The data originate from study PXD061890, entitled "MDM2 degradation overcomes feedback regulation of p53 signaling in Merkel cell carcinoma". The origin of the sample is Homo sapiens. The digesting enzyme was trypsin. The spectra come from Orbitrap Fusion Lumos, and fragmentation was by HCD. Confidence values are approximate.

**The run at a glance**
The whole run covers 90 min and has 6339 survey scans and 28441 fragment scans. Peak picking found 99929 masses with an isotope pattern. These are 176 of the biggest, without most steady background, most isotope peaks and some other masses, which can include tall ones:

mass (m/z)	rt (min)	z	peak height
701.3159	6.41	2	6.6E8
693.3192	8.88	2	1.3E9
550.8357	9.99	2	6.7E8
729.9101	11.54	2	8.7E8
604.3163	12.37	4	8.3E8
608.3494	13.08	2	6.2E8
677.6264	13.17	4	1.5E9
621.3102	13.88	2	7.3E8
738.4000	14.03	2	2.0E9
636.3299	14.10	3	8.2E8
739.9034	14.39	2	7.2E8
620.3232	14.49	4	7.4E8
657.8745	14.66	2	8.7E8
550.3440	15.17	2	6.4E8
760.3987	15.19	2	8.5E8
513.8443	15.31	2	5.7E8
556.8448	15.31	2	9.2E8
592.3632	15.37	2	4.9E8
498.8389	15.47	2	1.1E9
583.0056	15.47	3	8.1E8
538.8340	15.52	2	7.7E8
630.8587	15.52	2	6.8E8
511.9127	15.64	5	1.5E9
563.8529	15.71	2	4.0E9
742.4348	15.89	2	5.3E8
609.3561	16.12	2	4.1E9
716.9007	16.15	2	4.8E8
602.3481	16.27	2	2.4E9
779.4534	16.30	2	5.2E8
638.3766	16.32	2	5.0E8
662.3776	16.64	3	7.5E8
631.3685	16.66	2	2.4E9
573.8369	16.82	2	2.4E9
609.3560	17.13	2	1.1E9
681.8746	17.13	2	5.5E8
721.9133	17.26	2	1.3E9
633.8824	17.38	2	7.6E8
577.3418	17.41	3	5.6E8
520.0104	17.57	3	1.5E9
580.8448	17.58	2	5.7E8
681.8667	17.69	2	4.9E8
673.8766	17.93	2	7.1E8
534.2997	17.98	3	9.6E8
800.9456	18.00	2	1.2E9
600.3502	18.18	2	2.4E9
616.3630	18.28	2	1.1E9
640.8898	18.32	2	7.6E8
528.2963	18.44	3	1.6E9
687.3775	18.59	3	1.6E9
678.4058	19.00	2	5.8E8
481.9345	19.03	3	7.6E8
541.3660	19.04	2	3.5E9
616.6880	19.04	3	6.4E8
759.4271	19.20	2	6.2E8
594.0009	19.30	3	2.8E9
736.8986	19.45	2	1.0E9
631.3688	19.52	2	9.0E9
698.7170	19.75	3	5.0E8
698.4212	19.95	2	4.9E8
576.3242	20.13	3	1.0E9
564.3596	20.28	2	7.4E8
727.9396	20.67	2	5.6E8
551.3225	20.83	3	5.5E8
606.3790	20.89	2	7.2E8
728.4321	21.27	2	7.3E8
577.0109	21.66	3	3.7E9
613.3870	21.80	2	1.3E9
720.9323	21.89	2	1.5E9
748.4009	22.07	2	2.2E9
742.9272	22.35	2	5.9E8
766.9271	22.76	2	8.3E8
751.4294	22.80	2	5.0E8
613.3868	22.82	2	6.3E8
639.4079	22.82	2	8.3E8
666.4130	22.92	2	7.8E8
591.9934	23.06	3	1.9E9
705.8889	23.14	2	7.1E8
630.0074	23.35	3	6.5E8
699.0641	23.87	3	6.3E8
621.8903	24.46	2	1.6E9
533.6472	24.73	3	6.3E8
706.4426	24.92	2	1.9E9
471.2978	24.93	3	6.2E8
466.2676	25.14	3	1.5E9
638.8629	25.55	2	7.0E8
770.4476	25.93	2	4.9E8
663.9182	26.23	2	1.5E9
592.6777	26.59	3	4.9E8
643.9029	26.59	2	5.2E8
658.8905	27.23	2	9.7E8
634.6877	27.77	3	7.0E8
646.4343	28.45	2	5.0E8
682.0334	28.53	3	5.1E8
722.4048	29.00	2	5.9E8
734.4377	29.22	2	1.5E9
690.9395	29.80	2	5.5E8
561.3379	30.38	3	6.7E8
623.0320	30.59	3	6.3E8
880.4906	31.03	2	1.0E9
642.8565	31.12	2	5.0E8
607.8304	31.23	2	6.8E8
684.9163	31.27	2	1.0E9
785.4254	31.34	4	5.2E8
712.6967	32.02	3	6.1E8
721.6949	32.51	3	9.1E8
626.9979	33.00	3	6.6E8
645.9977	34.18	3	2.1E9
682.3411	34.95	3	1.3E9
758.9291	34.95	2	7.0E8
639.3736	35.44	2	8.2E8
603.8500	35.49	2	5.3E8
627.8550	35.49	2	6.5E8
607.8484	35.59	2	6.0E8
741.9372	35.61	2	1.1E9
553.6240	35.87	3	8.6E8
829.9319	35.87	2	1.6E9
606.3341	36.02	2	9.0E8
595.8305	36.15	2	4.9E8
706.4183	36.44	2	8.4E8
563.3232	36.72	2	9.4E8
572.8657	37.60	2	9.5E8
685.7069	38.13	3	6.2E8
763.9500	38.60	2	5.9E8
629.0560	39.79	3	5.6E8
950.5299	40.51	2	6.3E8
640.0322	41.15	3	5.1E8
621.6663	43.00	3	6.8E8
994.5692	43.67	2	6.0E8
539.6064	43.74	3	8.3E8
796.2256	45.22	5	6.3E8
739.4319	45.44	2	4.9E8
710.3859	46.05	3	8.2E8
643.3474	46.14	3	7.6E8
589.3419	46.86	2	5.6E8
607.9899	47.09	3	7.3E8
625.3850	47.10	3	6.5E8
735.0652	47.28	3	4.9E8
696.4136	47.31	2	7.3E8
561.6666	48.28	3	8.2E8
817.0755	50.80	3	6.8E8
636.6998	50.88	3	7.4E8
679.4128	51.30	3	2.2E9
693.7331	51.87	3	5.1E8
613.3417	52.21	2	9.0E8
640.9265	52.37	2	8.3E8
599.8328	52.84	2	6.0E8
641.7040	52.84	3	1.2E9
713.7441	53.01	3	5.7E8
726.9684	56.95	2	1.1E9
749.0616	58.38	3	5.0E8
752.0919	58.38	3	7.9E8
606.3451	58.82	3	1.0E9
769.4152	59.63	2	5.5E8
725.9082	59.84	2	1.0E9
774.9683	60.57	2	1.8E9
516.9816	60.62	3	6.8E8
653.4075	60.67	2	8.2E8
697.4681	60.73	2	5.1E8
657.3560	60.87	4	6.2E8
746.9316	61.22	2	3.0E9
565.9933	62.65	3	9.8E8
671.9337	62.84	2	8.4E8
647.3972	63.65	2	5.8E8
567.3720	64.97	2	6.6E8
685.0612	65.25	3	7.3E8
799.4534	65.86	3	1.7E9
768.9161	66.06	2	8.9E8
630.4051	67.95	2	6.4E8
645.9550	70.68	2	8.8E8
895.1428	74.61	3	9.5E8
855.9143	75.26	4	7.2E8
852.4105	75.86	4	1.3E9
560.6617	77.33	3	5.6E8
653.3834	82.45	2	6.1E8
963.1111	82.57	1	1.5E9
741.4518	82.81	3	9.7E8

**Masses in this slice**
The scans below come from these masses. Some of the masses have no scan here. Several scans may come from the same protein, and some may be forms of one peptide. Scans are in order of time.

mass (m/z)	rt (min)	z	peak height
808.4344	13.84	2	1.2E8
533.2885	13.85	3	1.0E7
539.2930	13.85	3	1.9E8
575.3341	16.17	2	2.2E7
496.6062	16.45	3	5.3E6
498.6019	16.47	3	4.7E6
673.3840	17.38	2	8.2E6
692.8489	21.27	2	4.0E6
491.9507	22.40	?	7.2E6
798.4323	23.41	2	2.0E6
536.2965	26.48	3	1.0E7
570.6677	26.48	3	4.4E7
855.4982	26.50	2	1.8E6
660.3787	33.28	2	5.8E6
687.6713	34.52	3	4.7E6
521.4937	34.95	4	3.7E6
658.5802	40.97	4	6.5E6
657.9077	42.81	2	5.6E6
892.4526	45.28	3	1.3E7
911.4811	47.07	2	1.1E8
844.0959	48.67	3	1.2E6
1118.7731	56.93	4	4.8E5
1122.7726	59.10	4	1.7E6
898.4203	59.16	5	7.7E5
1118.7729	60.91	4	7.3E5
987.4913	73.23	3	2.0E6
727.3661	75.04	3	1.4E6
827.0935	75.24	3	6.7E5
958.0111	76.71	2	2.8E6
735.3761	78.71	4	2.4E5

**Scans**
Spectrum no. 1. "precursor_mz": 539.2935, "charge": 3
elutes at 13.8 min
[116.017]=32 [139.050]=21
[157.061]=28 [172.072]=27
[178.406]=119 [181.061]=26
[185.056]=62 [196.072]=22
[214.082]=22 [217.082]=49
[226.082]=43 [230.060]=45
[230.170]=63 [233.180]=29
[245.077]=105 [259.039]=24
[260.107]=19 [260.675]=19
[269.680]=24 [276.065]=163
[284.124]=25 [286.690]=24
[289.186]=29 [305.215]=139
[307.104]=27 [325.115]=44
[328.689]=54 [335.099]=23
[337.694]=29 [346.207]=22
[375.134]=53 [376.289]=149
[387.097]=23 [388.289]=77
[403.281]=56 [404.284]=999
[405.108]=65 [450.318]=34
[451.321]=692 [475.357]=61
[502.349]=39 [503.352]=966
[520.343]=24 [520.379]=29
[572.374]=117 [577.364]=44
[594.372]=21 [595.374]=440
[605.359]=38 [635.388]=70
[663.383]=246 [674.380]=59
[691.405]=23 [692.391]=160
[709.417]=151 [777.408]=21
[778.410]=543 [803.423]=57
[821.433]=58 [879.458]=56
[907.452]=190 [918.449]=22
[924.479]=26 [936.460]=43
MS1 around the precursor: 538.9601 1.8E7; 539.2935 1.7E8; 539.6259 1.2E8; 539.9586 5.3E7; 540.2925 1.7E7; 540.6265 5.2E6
Putative peptide: (tmtpro)-VVC(cam)DENGSK(tmtpro)
ID confidence: 99%
From: Polyadenylate-binding protein 1 (PABPC1, P11940) (or a close relative)
What each peak is:
ion	m/z
b1	404.284
b2	503.352
y1	451.321
b4	778.410
y3	595.374
b3	663.383
b5	907.452
C(cam)D internal	276.065
y4-NH3	692.391
y4	709.417
a1	376.289
whole tag	305.215
DE internal	245.077
a3	635.388
C(cam)DE internal	405.108
a2	475.357
y5-NH3	821.433
a5	879.458
VC(cam)D internal	375.134
DE-CO internal	217.082
y3-H2O	577.364
y6-NH3	936.460
y3-H2O^2	289.186
NG internal	172.072
y2-H2O	520.343
y2^2	269.680
y4-H2O	691.405
C(cam)DE-H2O internal	387.097
y4-H2O^2	346.207
VC(cam) internal	260.107
y2-H2O^2	260.675

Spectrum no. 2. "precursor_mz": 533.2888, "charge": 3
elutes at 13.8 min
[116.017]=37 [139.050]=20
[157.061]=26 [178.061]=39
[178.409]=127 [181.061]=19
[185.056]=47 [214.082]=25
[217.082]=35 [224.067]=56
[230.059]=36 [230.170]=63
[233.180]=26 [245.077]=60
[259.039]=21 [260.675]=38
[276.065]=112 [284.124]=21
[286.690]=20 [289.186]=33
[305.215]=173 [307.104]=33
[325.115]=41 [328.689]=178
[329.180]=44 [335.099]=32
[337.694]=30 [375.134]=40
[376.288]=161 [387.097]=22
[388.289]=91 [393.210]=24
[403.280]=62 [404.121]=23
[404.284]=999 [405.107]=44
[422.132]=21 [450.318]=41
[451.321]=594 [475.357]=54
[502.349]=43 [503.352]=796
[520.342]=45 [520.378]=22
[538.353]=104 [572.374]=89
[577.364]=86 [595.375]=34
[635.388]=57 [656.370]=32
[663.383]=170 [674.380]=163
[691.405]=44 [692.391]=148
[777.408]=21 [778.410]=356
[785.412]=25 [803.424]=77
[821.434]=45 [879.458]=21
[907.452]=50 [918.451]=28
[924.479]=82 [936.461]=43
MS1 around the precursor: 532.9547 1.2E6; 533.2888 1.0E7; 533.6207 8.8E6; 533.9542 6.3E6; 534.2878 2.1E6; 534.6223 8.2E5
Putative peptide: no reliable match

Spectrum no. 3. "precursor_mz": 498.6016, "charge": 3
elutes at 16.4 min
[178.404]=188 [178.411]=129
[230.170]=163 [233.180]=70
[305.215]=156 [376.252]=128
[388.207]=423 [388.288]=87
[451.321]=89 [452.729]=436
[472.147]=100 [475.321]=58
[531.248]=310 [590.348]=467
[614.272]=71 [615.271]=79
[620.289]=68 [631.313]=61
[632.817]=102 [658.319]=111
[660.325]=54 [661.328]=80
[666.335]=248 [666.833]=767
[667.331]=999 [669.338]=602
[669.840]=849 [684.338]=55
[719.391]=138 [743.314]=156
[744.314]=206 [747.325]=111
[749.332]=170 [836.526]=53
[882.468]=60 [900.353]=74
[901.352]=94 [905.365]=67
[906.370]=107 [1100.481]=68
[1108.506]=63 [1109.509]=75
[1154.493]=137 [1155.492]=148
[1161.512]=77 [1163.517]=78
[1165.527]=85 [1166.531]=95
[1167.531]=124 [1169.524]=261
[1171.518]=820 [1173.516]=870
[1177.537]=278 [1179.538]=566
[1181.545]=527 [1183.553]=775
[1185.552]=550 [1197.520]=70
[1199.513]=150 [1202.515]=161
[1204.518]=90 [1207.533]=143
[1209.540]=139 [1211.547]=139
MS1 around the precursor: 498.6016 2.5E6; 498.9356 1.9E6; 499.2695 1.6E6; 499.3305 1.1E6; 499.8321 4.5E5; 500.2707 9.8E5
Putative peptide: not identified

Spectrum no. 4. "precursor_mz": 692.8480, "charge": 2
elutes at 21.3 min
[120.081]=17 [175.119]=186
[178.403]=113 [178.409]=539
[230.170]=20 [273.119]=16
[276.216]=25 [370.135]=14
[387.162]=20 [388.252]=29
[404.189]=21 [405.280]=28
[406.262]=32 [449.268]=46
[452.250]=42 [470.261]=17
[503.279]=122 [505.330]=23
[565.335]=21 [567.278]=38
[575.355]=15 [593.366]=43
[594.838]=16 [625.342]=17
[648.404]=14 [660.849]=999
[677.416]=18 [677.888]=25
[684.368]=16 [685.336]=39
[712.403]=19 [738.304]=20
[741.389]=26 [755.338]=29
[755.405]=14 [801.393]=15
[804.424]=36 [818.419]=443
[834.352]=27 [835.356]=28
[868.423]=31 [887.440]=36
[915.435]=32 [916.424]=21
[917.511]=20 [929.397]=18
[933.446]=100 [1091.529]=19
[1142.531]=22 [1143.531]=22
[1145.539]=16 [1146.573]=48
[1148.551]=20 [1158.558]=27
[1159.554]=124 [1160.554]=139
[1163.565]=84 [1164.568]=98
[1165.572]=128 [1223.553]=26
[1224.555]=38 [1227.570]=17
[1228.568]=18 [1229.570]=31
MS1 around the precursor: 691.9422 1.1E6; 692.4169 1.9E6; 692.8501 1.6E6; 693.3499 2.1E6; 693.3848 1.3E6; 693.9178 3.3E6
Putative peptide: (tmtpro)-M(ox)N(deam)GMLLNDR
ID confidence: 99%
From: Polyadenylate-binding protein 1 (PABPC1, P11940) (or a close relative)
What each peak is:
ion	m/z
precursor-CH4SO^2	660.849
y7	818.419
y1	175.119
b2-CH4SO	503.279
y8	933.446
b8-CH4SO	1146.573
b1	452.250
b2	567.278
b5-CH4SO	804.424
y8-H2O	915.435
b5	868.423
b4	755.338
y8-NH3	916.424
y3	404.189
y3-NH3	387.162
b6-CH4SO	917.511
y2-NH3	273.119
y7-NH3	801.393

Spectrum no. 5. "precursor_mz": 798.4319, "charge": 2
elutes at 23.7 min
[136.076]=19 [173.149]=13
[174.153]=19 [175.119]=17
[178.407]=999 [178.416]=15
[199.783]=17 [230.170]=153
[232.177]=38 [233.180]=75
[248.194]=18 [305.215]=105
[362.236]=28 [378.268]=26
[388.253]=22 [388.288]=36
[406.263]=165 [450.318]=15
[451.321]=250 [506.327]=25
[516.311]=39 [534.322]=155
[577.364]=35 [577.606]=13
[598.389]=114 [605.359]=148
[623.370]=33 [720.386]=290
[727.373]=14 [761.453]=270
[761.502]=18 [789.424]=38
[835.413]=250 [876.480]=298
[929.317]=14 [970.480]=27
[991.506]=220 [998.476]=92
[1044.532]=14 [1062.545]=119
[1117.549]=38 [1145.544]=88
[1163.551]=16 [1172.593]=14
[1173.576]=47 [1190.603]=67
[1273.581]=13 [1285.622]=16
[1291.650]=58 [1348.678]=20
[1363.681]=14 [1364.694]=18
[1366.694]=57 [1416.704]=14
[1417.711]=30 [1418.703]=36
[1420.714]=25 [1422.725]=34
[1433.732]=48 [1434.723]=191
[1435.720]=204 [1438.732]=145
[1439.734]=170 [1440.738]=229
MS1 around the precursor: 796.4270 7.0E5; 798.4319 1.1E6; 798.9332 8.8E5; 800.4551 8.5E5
Putative peptide: (tmtpro)-TQAN(deam)DYFK(tmtpro)
ID confidence: 99%
From: Serine/threonine-protein phosphatase 5 (PPP5C, P53041)
What each peak is:
ion	m/z
y4	876.480
b4	720.386
y3	761.453
b5	835.413
y1	451.321
y5	991.506
b1	406.263
b2	534.322
b3	605.359
y6	1062.545
y2	598.389
whole tag	305.215
b6	998.476
b7	1145.544
y7	1190.603
y7-NH3	1173.576
b2-H2O	516.311
precursor-H2O^2	789.424
a7	1117.549
a3	577.364
a6	970.480
a1	378.268
a2	506.327
immonium Y	136.076
y6-H2O	1044.532
y7-H2O	1172.593

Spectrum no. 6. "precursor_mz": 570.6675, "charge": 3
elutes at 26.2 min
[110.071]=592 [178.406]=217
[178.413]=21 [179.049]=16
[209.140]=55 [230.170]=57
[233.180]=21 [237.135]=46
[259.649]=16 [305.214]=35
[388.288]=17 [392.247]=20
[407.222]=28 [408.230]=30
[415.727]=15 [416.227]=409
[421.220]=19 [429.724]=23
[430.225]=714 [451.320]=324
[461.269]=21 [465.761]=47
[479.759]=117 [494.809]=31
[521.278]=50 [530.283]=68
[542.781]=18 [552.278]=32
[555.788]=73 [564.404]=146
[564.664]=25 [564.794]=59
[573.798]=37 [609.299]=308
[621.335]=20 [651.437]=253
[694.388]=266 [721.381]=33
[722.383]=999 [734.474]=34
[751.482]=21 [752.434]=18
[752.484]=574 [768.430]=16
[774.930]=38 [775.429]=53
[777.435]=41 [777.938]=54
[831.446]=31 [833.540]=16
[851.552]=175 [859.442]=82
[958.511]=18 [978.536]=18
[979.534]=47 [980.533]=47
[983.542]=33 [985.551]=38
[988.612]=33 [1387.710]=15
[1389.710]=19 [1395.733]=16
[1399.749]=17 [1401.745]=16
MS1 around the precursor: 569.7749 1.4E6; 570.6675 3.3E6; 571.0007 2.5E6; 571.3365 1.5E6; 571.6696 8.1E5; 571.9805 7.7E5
Putative peptide: (tmtpro)-SC(cam)GLHVTSIK(tmtpro)
ID confidence: 99%
From: CTP synthase 1 (CTPS1, P17812)
What each peak is:
ion	m/z
b4	722.383
b5^2	430.225
immonium H	110.071
y4	752.484
y1	451.320
b3	609.299
a4	694.388
y3	651.437
y5	851.552
y2	564.404
b6^2	479.759
b5	859.442
b7^2	530.283
b8-H2O^2	564.794
HV-CO internal	209.140
b7-H2O^2	521.278
HV internal	237.135
b8^2	573.798
whole tag	305.214
y4-H2O	734.474
y6	988.612
b2	552.278
y6^2	494.809
a5	831.446
precursor-H2O^3	564.664
b9-H2O^2	621.335
b1	392.247
b5-H2O^2	421.220
b6	958.511
y5-H2O	833.540

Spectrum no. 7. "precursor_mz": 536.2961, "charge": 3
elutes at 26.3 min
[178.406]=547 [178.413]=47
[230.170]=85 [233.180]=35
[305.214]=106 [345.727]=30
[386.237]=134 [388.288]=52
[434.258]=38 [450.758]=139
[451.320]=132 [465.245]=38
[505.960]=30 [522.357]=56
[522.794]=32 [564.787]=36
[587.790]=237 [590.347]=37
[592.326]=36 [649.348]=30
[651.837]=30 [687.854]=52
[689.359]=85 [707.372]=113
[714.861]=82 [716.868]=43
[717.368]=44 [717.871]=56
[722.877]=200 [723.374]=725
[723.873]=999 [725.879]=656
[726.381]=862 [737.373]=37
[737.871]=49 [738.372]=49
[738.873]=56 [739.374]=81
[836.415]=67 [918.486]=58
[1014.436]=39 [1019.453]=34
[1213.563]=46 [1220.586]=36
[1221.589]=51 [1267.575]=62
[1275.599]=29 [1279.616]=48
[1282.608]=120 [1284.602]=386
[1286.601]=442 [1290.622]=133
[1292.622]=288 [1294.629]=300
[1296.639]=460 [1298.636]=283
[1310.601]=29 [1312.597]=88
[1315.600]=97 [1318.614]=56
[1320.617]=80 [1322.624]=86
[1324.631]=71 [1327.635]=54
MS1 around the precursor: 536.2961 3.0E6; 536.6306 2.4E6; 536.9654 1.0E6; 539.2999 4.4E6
Putative peptide: no reliable match

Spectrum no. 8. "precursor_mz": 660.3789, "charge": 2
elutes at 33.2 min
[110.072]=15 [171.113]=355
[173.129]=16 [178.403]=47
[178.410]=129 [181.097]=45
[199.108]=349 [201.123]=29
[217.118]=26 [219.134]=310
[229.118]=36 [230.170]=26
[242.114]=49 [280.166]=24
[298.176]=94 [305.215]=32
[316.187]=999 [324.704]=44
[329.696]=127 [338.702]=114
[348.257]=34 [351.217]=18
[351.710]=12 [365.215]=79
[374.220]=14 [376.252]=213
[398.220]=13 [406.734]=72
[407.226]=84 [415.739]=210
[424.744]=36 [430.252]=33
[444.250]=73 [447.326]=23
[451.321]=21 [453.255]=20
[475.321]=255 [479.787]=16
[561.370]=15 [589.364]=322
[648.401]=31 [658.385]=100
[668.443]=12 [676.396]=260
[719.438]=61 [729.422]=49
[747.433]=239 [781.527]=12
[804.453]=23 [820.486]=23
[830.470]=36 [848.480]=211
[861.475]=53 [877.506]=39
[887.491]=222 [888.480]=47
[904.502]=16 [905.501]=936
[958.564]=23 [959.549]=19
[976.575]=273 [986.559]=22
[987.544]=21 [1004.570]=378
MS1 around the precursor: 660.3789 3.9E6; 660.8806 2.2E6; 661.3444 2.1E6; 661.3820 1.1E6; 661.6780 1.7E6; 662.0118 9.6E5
Putative peptide: (tmtpro)-AVNSATGVPTV
ID confidence: 99%
From: Polyadenylate-binding protein 1 (PABPC1, P11940) (or a close relative)
What each peak is:
ion	m/z
y3	316.187
b7	905.501
b8	1004.570
PT-CO internal	171.113
PT internal	199.108
b3	589.364
y2	219.134
a8	976.575
b4	676.396
b2	475.321
b5	747.433
b7-H2O	887.491
b1	376.252
b6	848.480
b4-H2O	658.385
y3-H2O	298.176
a5	719.438
b5-H2O	729.422
b7-NH3	888.480
PT-H2O internal	181.097
a7	877.506
b6-H2O	830.470
a1	348.257
whole tag	305.215
a4	648.401
y2-H2O	201.123
a6	820.486
a2	447.326
b8-H2O	986.559
b8-NH3	987.544
a3	561.370

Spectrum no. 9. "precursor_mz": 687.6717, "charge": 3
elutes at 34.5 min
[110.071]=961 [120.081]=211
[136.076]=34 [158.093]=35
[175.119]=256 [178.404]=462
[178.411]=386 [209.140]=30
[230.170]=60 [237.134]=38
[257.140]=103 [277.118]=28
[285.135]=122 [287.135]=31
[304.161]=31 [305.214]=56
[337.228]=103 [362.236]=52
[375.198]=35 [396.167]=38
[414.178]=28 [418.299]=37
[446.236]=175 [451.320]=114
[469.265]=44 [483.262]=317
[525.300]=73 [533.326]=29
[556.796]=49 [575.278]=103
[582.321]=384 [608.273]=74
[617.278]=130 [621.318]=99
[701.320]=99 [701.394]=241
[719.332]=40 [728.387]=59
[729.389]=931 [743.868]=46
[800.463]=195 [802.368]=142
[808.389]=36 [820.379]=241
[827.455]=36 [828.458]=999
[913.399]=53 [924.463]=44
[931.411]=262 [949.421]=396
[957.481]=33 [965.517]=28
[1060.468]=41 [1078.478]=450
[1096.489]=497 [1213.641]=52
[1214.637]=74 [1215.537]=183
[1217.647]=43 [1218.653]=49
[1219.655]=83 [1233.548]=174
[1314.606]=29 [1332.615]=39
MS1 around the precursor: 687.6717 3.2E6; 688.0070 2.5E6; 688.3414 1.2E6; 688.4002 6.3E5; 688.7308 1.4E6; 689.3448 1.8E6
Putative peptide: unassigned

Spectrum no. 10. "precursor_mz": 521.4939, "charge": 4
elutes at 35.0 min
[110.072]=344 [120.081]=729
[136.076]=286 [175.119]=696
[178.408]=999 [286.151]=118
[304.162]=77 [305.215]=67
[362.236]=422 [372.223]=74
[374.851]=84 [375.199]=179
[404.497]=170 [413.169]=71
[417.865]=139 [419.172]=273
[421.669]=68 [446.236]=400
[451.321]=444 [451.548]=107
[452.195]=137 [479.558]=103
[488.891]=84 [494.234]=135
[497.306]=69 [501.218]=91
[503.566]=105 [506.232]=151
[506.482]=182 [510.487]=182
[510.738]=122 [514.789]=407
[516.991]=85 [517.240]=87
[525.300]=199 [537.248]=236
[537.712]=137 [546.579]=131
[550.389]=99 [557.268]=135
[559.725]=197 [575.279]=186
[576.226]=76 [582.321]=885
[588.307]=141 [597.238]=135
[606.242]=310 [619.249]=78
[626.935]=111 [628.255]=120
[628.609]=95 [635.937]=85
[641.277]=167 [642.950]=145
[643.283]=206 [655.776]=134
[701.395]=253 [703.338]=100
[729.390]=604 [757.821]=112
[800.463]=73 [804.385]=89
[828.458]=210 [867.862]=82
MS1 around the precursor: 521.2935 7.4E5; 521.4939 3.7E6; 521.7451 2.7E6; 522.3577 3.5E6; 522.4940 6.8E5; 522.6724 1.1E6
Putative peptide: (tmtpro)-GYGFVHFETQEAAER with a calcium ion in place of two protons (+37.947 Da) (unlocalised)
ID confidence: 90%
From: Polyadenylate-binding protein 1 (PABPC1, P11940)
What each peak is:
ion	m/z
b3	582.321
immonium F	120.081
y1	175.119
b4	729.390
b1	362.236
y4	446.236
immonium H	110.072
immonium Y	136.076
y10^3	419.172
a4	701.395
b5	828.458
b2	525.300
y9^2	559.725
y5	575.279
y3	375.199
y11^3	452.195
y5-H2O	557.268
y10^2	628.255
y2-H2O	286.151
y6	703.338
y12^3	501.218
y7	804.385
precursor-NH3^4	517.240
precursor-H2O^4	516.991
y10-H2O^2	619.249
y2	304.162
a5	800.463
a2	497.306
whole tag	305.215

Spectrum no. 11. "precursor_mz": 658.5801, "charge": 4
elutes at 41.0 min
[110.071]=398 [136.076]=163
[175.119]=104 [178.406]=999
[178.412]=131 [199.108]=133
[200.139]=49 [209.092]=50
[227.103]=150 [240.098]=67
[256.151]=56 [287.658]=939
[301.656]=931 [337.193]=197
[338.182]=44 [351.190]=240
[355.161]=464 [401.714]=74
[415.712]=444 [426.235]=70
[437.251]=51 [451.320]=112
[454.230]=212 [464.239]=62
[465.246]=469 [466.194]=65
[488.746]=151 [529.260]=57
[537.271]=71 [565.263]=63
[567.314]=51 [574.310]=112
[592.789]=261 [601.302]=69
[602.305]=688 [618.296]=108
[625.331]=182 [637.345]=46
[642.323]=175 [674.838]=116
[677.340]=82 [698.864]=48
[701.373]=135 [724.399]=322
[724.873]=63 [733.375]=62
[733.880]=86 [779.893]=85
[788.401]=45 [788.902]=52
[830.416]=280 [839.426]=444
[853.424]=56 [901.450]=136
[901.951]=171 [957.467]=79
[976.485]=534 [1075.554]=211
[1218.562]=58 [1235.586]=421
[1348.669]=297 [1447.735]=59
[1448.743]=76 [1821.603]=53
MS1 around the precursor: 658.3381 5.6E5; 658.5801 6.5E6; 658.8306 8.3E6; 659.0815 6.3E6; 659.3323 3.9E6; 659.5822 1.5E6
Putative peptide: (tmtpro)-C(cam)HVEPEQVIC(cam)VHDVSSIYR
ID confidence: 99%
From: CTP synthase 1 (CTPS1, P17812)
What each peak is:
ion	m/z
b2^2	301.656
b2	602.305
y8	976.485
b1	465.246
PEQ internal	355.161
b4^2	415.712
y7	839.426
y10	1235.586
immonium H	110.071
y6	724.399
y11	1348.669
b4	830.416
b7^2	592.789
b3^2	351.190
PEQV internal	454.230
y9	1075.554
y5	625.331
b8^2	642.323
y15^2 13C	901.951
immonium Y	136.076
y8^2	488.746
EP internal	227.103
y15^2	901.450
b3	701.373
EP-CO internal	199.108
y11^2	674.838
a2	574.310
y10^2	618.296
y1	175.119
y13-NH3^2	779.893
y17^3	677.340
y12 13C	1448.743
y15^3	601.302
b5^2	464.239
y12	1447.735
y10-NH3	1218.562
y13^2 13C	788.902
PEQVI internal	567.314
a1	437.251
EP-H2O internal	209.092
b9^2	698.864
y13^2	788.401
y2	338.182

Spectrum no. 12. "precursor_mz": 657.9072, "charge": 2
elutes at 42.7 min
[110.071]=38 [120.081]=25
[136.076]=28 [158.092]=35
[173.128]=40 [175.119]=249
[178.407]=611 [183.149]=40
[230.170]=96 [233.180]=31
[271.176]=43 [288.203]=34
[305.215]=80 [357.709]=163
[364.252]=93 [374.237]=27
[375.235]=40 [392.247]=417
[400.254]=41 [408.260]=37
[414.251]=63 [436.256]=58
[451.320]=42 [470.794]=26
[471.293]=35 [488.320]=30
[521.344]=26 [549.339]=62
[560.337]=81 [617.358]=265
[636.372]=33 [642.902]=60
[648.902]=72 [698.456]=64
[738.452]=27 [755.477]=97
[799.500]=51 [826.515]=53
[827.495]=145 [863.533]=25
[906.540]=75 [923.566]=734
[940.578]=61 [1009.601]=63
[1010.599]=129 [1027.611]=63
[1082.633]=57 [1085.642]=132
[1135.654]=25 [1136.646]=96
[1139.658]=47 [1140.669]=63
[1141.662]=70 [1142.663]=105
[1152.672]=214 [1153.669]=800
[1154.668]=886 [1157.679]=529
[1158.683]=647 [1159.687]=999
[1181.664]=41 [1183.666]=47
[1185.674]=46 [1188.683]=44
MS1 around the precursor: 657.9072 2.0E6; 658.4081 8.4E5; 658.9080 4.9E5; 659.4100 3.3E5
Putative peptide: (tmtpro)-SPAGPILSIR
ID confidence: 99%
From: Polyadenylate-binding protein 1 (PABPC1, P11940) (or a close relative)
What each peak is:
ion	m/z
y9	923.566
b1	392.247
b4	617.358
y1	175.119
b6	827.495
y7	755.477
a1	364.252
b3	560.337
whole tag	305.215
y9-NH3	906.540
precursor-H2O^2	648.902
y6	698.456
b8	1027.611
b8-H2O	1009.601
PAGPIL internal	549.339
b7	940.578
PAGPI internal	436.256
y8	826.515
a6	799.500
y2-NH3	271.176
y3	375.235
y1-NH3	158.092
b2-H2O	471.293
y2	288.203
y4	488.320
y7-NH3	738.452

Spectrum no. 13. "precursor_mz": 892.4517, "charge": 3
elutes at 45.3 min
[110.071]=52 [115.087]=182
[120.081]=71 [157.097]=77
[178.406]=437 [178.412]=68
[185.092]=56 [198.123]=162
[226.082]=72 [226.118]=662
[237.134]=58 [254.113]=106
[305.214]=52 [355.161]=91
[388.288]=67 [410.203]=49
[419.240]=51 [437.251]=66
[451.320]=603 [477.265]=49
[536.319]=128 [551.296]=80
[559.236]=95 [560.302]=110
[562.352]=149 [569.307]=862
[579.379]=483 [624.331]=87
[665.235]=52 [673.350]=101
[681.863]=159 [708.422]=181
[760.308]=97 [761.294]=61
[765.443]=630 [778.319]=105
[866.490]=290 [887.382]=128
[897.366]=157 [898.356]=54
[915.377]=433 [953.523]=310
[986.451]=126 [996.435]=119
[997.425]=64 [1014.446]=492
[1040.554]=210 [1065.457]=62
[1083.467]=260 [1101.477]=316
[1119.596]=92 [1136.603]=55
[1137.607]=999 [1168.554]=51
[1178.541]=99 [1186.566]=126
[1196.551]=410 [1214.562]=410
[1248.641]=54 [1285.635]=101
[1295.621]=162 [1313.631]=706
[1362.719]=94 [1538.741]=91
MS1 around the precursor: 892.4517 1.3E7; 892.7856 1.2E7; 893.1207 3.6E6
Putative peptide: ENFC(cam)NIHVSLVPQPSSTGEQK(tmtpro)
ID confidence: 99%
From: CTP synthase 1 (CTPS1, P17812)
What each peak is:
ion	m/z
y8	1137.607
y8^2	569.307
b11	1313.631
PQ internal	226.118
y4	765.443
y1	451.320
b8	1014.446
y2	579.379
b7	915.377
b10-H2O	1196.551
b10	1214.562
b9	1101.477
y6	953.523
y5	866.490
b9-H2O	1083.467
y7	1040.554
y3	708.422
b11-H2O	1295.621
PQ-CO internal	198.123
y10^2	681.863
b7-H2O	897.366
y2-NH3	562.352
a7	887.382
a10	1186.566
a8	986.451
b8-H2O	996.435
y8-H2O^2	560.302
b6	778.319
y10-NH3^2	673.350
a11	1285.635
b6-H2O	760.308
PSSTGE internal	559.236
y10	1362.719
y8-H2O	1119.596
b13	1538.741
y9-H2O^2	624.331
PS-CO internal	157.097
b2-H2O	226.082
immonium F	120.081
IHVS internal	437.251
b8-NH3	997.425
b6-NH3	761.294
HV internal	237.134
PS internal	185.092
y9-NH3	1248.641
b7-NH3	898.356
whole tag	305.214
b5	665.235
immonium H	110.071
PQPS internal	410.203
y6^2	477.265

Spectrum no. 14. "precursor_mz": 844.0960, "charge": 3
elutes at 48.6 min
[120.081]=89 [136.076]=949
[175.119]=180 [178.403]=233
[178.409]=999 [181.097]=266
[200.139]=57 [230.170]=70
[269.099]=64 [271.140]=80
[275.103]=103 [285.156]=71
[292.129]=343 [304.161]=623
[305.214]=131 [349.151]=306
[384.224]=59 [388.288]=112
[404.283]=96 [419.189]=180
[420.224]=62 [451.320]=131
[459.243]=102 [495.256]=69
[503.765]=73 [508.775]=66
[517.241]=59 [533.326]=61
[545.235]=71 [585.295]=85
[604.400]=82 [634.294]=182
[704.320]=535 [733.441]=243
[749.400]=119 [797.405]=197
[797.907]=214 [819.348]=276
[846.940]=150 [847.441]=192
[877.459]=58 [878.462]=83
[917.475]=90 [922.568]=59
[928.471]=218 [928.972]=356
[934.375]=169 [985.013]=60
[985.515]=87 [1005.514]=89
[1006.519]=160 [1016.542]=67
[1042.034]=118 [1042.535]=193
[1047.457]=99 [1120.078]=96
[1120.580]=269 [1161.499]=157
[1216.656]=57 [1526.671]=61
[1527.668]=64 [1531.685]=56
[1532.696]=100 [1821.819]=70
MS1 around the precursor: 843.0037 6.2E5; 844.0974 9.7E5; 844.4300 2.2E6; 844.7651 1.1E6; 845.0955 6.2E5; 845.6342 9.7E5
Putative peptide: YQGVNLYVK(tmtpro)NLDDGIDDER
ID confidence: 99%
From: Polyadenylate-binding protein 1 (PABPC1, P11940)
What each peak is:
ion	m/z
immonium Y	136.076
y2	304.161
y6	704.320
y13^2 13C	928.972
b2	292.129
b3	349.151
y7	819.348
y13^2	928.471
y11^2 13C	797.907
y11^2	797.405
y15^2 13C	1042.535
y12^2 13C	847.441
y1	175.119
y3	419.189
y8	934.375
y10	1161.499
y12^2	846.940
whole tag	305.214
y15^2	1042.034
b2-NH3	275.103
y9	1047.457
y17^2	1120.078
y14^2 13C	985.515
GVN internal	271.140
QGV internal	285.156
b5-NH3	545.235
y14^2	985.013
GVNL internal	384.224

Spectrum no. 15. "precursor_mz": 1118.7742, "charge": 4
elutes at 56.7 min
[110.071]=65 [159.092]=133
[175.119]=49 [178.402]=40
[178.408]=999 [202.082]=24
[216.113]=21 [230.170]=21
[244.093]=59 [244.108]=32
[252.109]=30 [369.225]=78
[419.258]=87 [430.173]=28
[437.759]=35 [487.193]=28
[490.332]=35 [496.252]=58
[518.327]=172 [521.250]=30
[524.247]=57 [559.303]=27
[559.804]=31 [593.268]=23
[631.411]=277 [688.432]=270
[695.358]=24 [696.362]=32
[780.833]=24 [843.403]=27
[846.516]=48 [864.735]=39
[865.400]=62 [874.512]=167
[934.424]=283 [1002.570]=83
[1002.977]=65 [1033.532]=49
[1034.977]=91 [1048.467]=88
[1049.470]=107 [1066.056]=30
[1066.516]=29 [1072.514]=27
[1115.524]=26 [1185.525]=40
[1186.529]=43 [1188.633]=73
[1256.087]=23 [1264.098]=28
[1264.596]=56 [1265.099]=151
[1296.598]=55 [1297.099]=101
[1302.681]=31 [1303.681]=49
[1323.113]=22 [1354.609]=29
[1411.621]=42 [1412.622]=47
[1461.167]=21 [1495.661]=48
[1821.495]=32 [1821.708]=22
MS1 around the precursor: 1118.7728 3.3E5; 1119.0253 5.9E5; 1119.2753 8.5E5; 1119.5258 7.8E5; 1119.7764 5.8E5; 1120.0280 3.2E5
Putative peptide: (tmtpro)-NVLGWQDANSTEFDPTTSHPVVVDM(ox)PEHNPGQMGGTMR
ID confidence: 90%
From: CTP synthase 1 (CTPS1, P17812)
What each peak is:
ion	m/z
y9	934.424
b3	631.411
b4	688.432
b2	518.327
b5	874.512
immonium W	159.092
y10 13C	1049.470
y10	1048.467
b1	419.258
b6	1002.570
b8	1188.633
immonium H	110.071
PTTSH internal	524.247
y1	175.119
b9 13C	1303.681
a5	846.516
y13 13C	1412.622
y11 13C	1186.529
y13	1411.621
y11	1185.525
a2	490.332
b9	1302.681
y5	521.250
WQD internal	430.173
GWQD internal	487.193
y11^2	593.268

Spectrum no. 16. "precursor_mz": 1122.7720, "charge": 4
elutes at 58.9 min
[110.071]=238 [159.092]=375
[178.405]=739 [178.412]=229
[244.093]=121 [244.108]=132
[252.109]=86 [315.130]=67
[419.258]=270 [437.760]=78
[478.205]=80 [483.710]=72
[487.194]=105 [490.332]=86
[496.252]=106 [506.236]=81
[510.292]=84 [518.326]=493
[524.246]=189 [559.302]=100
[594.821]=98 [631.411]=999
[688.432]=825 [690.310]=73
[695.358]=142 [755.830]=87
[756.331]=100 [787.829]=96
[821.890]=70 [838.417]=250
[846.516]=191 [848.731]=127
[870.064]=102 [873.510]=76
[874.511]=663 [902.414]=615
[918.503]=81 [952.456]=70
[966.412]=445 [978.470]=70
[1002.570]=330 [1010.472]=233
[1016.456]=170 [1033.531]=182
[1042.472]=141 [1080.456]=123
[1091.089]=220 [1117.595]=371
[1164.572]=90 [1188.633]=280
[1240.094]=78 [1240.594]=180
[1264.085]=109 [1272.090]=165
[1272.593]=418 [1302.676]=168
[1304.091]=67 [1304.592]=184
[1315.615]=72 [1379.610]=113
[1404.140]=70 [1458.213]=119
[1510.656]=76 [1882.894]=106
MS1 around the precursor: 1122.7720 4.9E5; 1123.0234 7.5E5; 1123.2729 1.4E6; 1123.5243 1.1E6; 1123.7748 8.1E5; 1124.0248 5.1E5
Against scan 15, the neutral mass is about 15.99 Da heavier. The peaks in common include scan 15's b1, b2, b3, b4, b5, b6, b8 and b9.
Putative peptide: (tmtpro)-NVLGWQDANSTEFDPTTSHPVVVDMPEHNPGQM(ox)GGTM(ox)R
ID confidence: 90%
From: CTP synthase 1 (CTPS1, P17812)
What each peak is:
ion	m/z
b3	631.411
b4	688.432
b5	874.511
y9-CH4SO	902.414
b2	518.326
y9	966.412
y24-CH4SO^2 13C	1272.593
immonium W	159.092
b7	1117.595
b6	1002.570
b8	1188.633
b1	419.258
immonium H	110.071
y19-CH4SO^2	1010.472
a5	846.516
PTTSH internal	524.246
y24^2 13C	1304.592
y10-CH4SO	1016.456
b9	1302.676
y24-CH4SO^2	1272.090
y19^2	1042.472
GW internal	244.108
y10	1080.456
QD internal	244.093
y13-CH4SO	1379.610
GWQD internal	487.194
y14-CH4SO^2 13C	756.331
y14^2	787.829
y14-CH4SO^2	755.830
HN internal	252.109
a2	490.332
PVVVD internal	510.292
PEHN internal	478.205
y14-CH4SO	1510.656
y9^2	483.710
QDA internal	315.130
y24^2	1304.091

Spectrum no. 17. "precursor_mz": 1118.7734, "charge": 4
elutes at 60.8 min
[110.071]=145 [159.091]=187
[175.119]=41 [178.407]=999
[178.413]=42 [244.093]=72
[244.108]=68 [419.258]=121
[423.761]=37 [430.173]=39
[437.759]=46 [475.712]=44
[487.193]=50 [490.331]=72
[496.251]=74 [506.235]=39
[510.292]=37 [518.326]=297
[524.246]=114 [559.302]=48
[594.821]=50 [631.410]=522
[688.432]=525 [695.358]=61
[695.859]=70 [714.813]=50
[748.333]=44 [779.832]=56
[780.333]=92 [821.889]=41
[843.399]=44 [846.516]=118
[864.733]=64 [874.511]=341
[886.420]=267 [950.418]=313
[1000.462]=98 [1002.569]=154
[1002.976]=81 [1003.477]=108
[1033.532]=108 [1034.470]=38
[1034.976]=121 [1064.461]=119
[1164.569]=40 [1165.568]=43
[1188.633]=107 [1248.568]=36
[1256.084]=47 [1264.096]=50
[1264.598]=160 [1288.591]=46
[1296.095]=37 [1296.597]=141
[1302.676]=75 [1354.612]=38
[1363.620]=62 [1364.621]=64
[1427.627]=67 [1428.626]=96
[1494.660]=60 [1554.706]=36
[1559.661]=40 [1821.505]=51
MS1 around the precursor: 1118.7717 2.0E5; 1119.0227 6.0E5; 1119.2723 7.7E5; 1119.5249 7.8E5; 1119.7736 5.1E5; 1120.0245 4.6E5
The same precursor as scan 15, but 4 min later. A modification may sit on another residue here, which would move the fragments between the two sites. Recurring here: scan 15's b2, b3, b4, b5, b6, b8, b9 and y1.
Putative peptide: (tmtpro)-NVLGWQDANSTEFDPTTSHPVVVDMPEHNPGQM(ox)GGTMR
ID confidence: 50%
Also possible: (tmtpro)-NVLGWQDANSTEFDPTTSHPVVVDMPEHNPGQMGGTM(ox)R [35%]
From: CTP synthase 1 (CTPS1, P17812)
What each peak is (first sequence):
ion	m/z
b4	688.432
b3	631.410
b5	874.511
y9	950.418
b2	518.326
y9-CH4SO	886.420
immonium W	159.091
b6	1002.569
immonium H	110.071
b1	419.258
y10	1064.461
a5	846.516
PTTSH internal	524.246
b8	1188.633
y10-CH4SO	1000.462
y13 13C	1428.626
y14^2 13C	780.333
b9	1302.676
QD internal	244.093
a2	490.331
GW internal	244.108
y13	1427.627
y13-CH4SO 13C	1364.621
y13-CH4SO	1363.620
y14-CH4SO	1494.660
y14^2	779.832
y24-CH4SO^2	1264.096
GWQD internal	487.193
y9^2	475.712
y1	175.119
WQD internal	430.173
y19^2	1034.470
PVVVD internal	510.292
y24^2	1296.095

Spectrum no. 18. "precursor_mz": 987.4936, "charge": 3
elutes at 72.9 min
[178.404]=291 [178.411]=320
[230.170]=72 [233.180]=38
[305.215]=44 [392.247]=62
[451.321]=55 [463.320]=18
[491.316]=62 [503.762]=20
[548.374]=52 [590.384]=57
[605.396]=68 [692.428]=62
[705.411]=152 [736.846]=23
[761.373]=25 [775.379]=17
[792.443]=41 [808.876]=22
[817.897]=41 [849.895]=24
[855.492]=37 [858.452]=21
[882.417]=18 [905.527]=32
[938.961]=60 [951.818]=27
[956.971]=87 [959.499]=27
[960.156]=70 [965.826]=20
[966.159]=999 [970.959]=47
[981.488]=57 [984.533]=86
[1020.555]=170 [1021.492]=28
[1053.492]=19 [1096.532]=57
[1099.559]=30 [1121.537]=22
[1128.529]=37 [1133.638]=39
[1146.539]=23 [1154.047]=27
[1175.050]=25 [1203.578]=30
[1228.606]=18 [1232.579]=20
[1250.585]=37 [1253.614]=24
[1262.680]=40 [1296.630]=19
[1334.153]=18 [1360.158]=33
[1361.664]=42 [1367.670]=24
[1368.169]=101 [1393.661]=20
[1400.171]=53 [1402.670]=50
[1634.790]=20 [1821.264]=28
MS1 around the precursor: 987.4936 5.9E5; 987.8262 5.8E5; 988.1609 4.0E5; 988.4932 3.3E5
Putative peptide: (tmtpro)-SVVDSLDIESM(ox)TIEDEYSGPK(tmtpro) and a sodium ion in place of a proton (+21.982 Da), position not fixed by the fragments
ID confidence: 90%
From: Serine/threonine-protein phosphatase 5 (PPP5C, P53041)
What each peak is:
ion	m/z
precursor-CH4SO^3	966.159
b7	1020.555
b4	705.411
y3	605.396
b1	392.247
y4	692.428
b2	491.316
y14-CH4SO^2	938.961
b3	590.384
precursor-H2O^3	981.488
y17-CH4SO^2	1096.532
y1	451.321
y2	548.374
y14^2	970.959
whole tag	305.215
b5	792.443
y12-CH4SO^2	817.897
b9	1262.680
b8	1133.638
y5	855.492
y17^2	1128.529
y8	1250.585
b6	905.527
y12^2	849.895
y7	1121.537
y6^2	503.762
y8-H2O	1232.579
y12-CH4SO	1634.790
a2	463.320

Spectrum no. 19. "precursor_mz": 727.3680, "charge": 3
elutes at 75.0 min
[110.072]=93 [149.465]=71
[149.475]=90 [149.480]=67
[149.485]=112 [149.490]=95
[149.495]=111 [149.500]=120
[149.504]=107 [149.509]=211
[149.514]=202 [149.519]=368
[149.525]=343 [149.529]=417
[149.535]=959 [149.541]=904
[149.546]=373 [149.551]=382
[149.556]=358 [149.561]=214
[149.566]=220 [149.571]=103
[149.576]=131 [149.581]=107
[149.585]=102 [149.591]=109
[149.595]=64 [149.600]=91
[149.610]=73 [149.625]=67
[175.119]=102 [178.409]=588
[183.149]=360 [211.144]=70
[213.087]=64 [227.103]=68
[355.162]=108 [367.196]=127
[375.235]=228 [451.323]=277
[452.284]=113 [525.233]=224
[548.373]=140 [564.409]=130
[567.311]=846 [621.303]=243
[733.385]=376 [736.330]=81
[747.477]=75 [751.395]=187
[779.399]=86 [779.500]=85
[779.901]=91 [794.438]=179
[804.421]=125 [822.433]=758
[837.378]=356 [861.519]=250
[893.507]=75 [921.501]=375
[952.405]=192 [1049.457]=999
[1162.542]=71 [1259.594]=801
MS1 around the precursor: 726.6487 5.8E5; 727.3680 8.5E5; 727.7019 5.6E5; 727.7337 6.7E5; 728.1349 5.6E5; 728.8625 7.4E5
Putative peptide: (tmtpro)-FDPSAVPLPDTDMDSLR
ID confidence: 99%
From: tRNA (cytosine(72)-C(5))-methyltransferase NSUN6 (NSUN6, Q8TEA1)
What each peak is:
ion	m/z
y9	1049.457
b2	567.311
y11	1259.594
b5	822.433
b4-H2O	733.385
b6	921.501
y7	837.378
y5	621.303
y3	375.235
y9^2	525.233
y8	952.405
b4	751.395
a5	794.438
b5-H2O	804.421
b1	452.284
y1	175.119
y6	736.330
a6	893.507
y10	1162.542

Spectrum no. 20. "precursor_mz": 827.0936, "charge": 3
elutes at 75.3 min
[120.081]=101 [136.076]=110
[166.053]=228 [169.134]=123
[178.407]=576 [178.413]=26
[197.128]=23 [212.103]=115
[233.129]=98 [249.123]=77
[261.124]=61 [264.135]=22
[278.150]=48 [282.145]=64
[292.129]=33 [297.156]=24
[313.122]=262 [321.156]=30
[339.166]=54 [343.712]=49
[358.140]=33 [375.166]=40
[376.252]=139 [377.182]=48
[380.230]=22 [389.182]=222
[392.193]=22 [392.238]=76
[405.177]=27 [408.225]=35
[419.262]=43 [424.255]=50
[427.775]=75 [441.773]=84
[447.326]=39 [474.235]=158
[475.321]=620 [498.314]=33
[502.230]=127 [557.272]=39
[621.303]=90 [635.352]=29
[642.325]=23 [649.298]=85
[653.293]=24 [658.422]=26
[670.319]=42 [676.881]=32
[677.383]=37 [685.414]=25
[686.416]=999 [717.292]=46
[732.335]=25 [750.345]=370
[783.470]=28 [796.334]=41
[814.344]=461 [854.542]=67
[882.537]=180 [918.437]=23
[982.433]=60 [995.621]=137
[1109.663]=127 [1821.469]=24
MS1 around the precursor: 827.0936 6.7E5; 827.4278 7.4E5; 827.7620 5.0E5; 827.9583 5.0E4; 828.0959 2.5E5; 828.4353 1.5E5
Putative peptide: (tmtpro)-AVPNPVINPYQPAPPSGYFM(ox)
ID confidence: 99%
From: Polyadenylate-binding protein 1 (PABPC1, P11940)
What each peak is:
ion	m/z
b4	686.416
b2	475.321
y7	814.344
y7-CH4SO	750.345
y2	313.122
y1	166.053
PYQ internal	389.182
b6	882.537
b1	376.252
b7	995.621
b8	1109.663
PPSGY internal	502.230
VP-CO internal	169.134
PN internal	212.103
immonium Y	136.076
immonium F	120.081
PY-CO internal	233.129
PPSGYF internal	649.298
y2-CH4SO	249.123
a6	854.542
PPS internal	282.145
PY internal	261.124
y9	982.433
PPSG internal	339.166
NPVI internal	424.255
y6	717.292
y7-H2O	796.334
NPY internal	375.166
a2	447.326
PYQPA internal	557.272
VPNP internal	408.225
YQ internal	292.129
PNPVIN internal	635.352
b5	783.470
PSGY internal	405.177
a4	658.422
QPA internal	297.156
y6-CH4SO	653.293
y9-CH4SO	918.437
VP internal	197.128
YQ-CO internal	264.135

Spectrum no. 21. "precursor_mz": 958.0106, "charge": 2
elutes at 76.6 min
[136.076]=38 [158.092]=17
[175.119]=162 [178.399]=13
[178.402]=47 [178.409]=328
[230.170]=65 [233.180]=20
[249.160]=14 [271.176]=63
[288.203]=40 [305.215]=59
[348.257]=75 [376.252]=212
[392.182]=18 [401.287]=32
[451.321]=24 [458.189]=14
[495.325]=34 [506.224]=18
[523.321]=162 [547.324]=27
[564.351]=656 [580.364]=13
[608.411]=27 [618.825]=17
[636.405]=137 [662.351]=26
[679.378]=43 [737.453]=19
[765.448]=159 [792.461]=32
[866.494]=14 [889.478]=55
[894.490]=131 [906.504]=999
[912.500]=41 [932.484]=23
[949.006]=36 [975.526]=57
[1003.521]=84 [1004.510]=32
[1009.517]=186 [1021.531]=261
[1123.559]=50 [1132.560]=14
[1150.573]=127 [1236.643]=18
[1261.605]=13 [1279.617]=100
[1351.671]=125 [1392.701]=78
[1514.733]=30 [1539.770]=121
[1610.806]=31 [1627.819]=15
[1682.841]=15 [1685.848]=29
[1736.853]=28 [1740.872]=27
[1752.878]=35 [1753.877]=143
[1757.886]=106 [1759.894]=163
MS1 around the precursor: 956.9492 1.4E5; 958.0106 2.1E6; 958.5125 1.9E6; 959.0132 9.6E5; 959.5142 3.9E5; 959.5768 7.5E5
Putative peptide: (tmtpro)-AFLEEN(deam)NLDYIIR
ID confidence: 99%
From: Serine/threonine-protein phosphatase 5 (PPP5C, P53041)
What each peak is:
ion	m/z
y7	906.504
y4	564.351
y8	1021.531
b1	376.252
b6	1009.517
y1	175.119
b2	523.321
b4	765.448
b3	636.405
b5	894.490
y9	1150.573
b9	1351.671
y12	1539.770
y10	1279.617
y8-H2O	1003.521
y11	1392.701
a1	348.257
y2-NH3	271.176
whole tag	305.215
y7-NH3	889.478
b7	1123.559
y5	679.378
y2	288.203
immonium Y	136.076
precursor-H2O^2	949.006
a2	495.325
y8-NH3	1004.510
y3	401.287
y6	792.461
b10	1514.733
y4-NH3	547.324
a3	608.411
y5-NH3	662.351
a4	737.453
b8	1236.643
NLDY internal	506.224
LDY internal	392.182
y1-NH3	158.092
b11	1627.819
N(deam)NLD internal	458.189
a5	866.494
y9-H2O	1132.560
y10-H2O	1261.605

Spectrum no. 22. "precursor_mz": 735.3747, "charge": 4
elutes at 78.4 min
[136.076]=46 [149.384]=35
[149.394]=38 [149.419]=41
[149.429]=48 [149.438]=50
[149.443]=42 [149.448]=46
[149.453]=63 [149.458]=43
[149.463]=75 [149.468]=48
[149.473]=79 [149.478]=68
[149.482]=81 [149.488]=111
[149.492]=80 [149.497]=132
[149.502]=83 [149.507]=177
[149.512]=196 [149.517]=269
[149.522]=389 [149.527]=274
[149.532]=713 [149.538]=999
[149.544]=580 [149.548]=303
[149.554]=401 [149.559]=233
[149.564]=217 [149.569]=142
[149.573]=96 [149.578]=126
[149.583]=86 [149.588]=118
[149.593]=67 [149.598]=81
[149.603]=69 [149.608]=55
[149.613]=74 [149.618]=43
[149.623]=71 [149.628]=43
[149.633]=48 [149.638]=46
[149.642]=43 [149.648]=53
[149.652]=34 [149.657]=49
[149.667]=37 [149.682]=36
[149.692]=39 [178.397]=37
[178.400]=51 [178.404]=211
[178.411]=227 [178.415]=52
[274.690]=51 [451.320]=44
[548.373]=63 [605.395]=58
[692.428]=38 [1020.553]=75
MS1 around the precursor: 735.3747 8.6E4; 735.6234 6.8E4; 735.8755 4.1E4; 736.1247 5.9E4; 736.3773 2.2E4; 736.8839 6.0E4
Relative to scan 18, the neutral mass is about 21.99 Da lighter. Shared peaks include that scan's b7, y1, y2, y3 and y4.
Putative peptide: (tmtpro)-SVVDSLDIESM(ox)TIEDEYSGPK(tmtpro)
ID confidence: 90%
From: Serine/threonine-protein phosphatase 5 (PPP5C, P53041)
What each peak is:
ion	m/z
b7	1020.553
y2	548.373
y3	605.395
y2^2	274.690
immonium Y	136.076
y1	451.320
y4	692.428

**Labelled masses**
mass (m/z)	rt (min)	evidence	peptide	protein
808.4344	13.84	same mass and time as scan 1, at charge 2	(tmtpro)-VVC(cam)DENGSK(tmtpro)	PABPC1 (or a close relative)
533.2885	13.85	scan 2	no label	-
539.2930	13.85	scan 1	(tmtpro)-VVC(cam)DENGSK(tmtpro)	PABPC1 (or a close relative)
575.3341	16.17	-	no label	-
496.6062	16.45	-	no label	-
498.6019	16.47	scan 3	no label	-
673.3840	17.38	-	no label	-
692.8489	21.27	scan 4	(tmtpro)-M(ox)N(deam)GMLLNDR	PABPC1 (or a close relative)
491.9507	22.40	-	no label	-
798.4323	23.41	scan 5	(tmtpro)-TQAN(deam)DYFK(tmtpro)	PPP5C
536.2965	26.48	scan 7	no label	-
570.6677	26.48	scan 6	(tmtpro)-SC(cam)GLHVTSIK(tmtpro)	CTPS1
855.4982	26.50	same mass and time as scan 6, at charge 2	(tmtpro)-SC(cam)GLHVTSIK(tmtpro)	CTPS1
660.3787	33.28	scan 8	(tmtpro)-AVNSATGVPTV	PABPC1 (or a close relative)
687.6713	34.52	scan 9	no label	-
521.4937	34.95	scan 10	(tmtpro)-GYGFVHFETQEAAER and a calcium ion in place of two protons (+37.947 Da), position not fixed by the fragments	PABPC1
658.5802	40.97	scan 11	(tmtpro)-C(cam)HVEPEQVIC(cam)VHDVSSIYR	CTPS1
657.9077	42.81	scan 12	(tmtpro)-SPAGPILSIR	PABPC1 (or a close relative)
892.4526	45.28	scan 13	ENFC(cam)NIHVSLVPQPSSTGEQK(tmtpro)	CTPS1
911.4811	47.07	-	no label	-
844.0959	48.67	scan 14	YQGVNLYVK(tmtpro)NLDDGIDDER	PABPC1
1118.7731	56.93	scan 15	(tmtpro)-NVLGWQDANSTEFDPTTSHPVVVDM(ox)PEHNPGQMGGTMR	CTPS1
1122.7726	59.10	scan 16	(tmtpro)-NVLGWQDANSTEFDPTTSHPVVVDMPEHNPGQM(ox)GGTM(ox)R	CTPS1
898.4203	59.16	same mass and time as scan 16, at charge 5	(tmtpro)-NVLGWQDANSTEFDPTTSHPVVVDMPEHNPGQM(ox)GGTM(ox)R	CTPS1
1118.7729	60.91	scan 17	(tmtpro)-NVLGWQDANSTEFDPTTSHPVVVDMPEHNPGQM(ox)GGTMR (site uncertain)	CTPS1
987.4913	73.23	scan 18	(tmtpro)-SVVDSLDIESM(ox)TIEDEYSGPK(tmtpro) plus a sodium ion in place of a proton (+21.982 Da), site not determined	PPP5C
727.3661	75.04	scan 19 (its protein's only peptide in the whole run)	(tmtpro)-FDPSAVPLPDTDMDSLR	NSUN6 (rests on one peptide)
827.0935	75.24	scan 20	(tmtpro)-AVPNPVINPYQPAPPSGYFM(ox)	PABPC1
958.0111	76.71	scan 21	(tmtpro)-AFLEEN(deam)NLDYIIR	PPP5C
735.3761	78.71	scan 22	(tmtpro)-SVVDSLDIESM(ox)TIEDEYSGPK(tmtpro)	PPP5C

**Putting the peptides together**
- Scans 1, 4, 8, 10, 12, 14 and 20: 7 peptides of Polyadenylate-binding protein 1 (PABPC1, P11940). These scans cover residues 32-41, 130-153, 158-166, 291-309, 391-410 and 626-636 of its 636 residues. 4 of the peptides could also come from a close relative.
- Scans 5, 18, 21 and 22: 3 peptides of Serine/threonine-protein phosphatase 5 (PPP5C, P53041). These scans cover residues 33-40, 160-180 and 413-425 of its 499 residues.
- Scans 6, 11, 13, 15, 16 and 17: 4 peptides of CTP synthase 1 (CTPS1, P17812). These scans cover residues 29-38, 173-193, 234-252 and 412-449 of its 591 residues.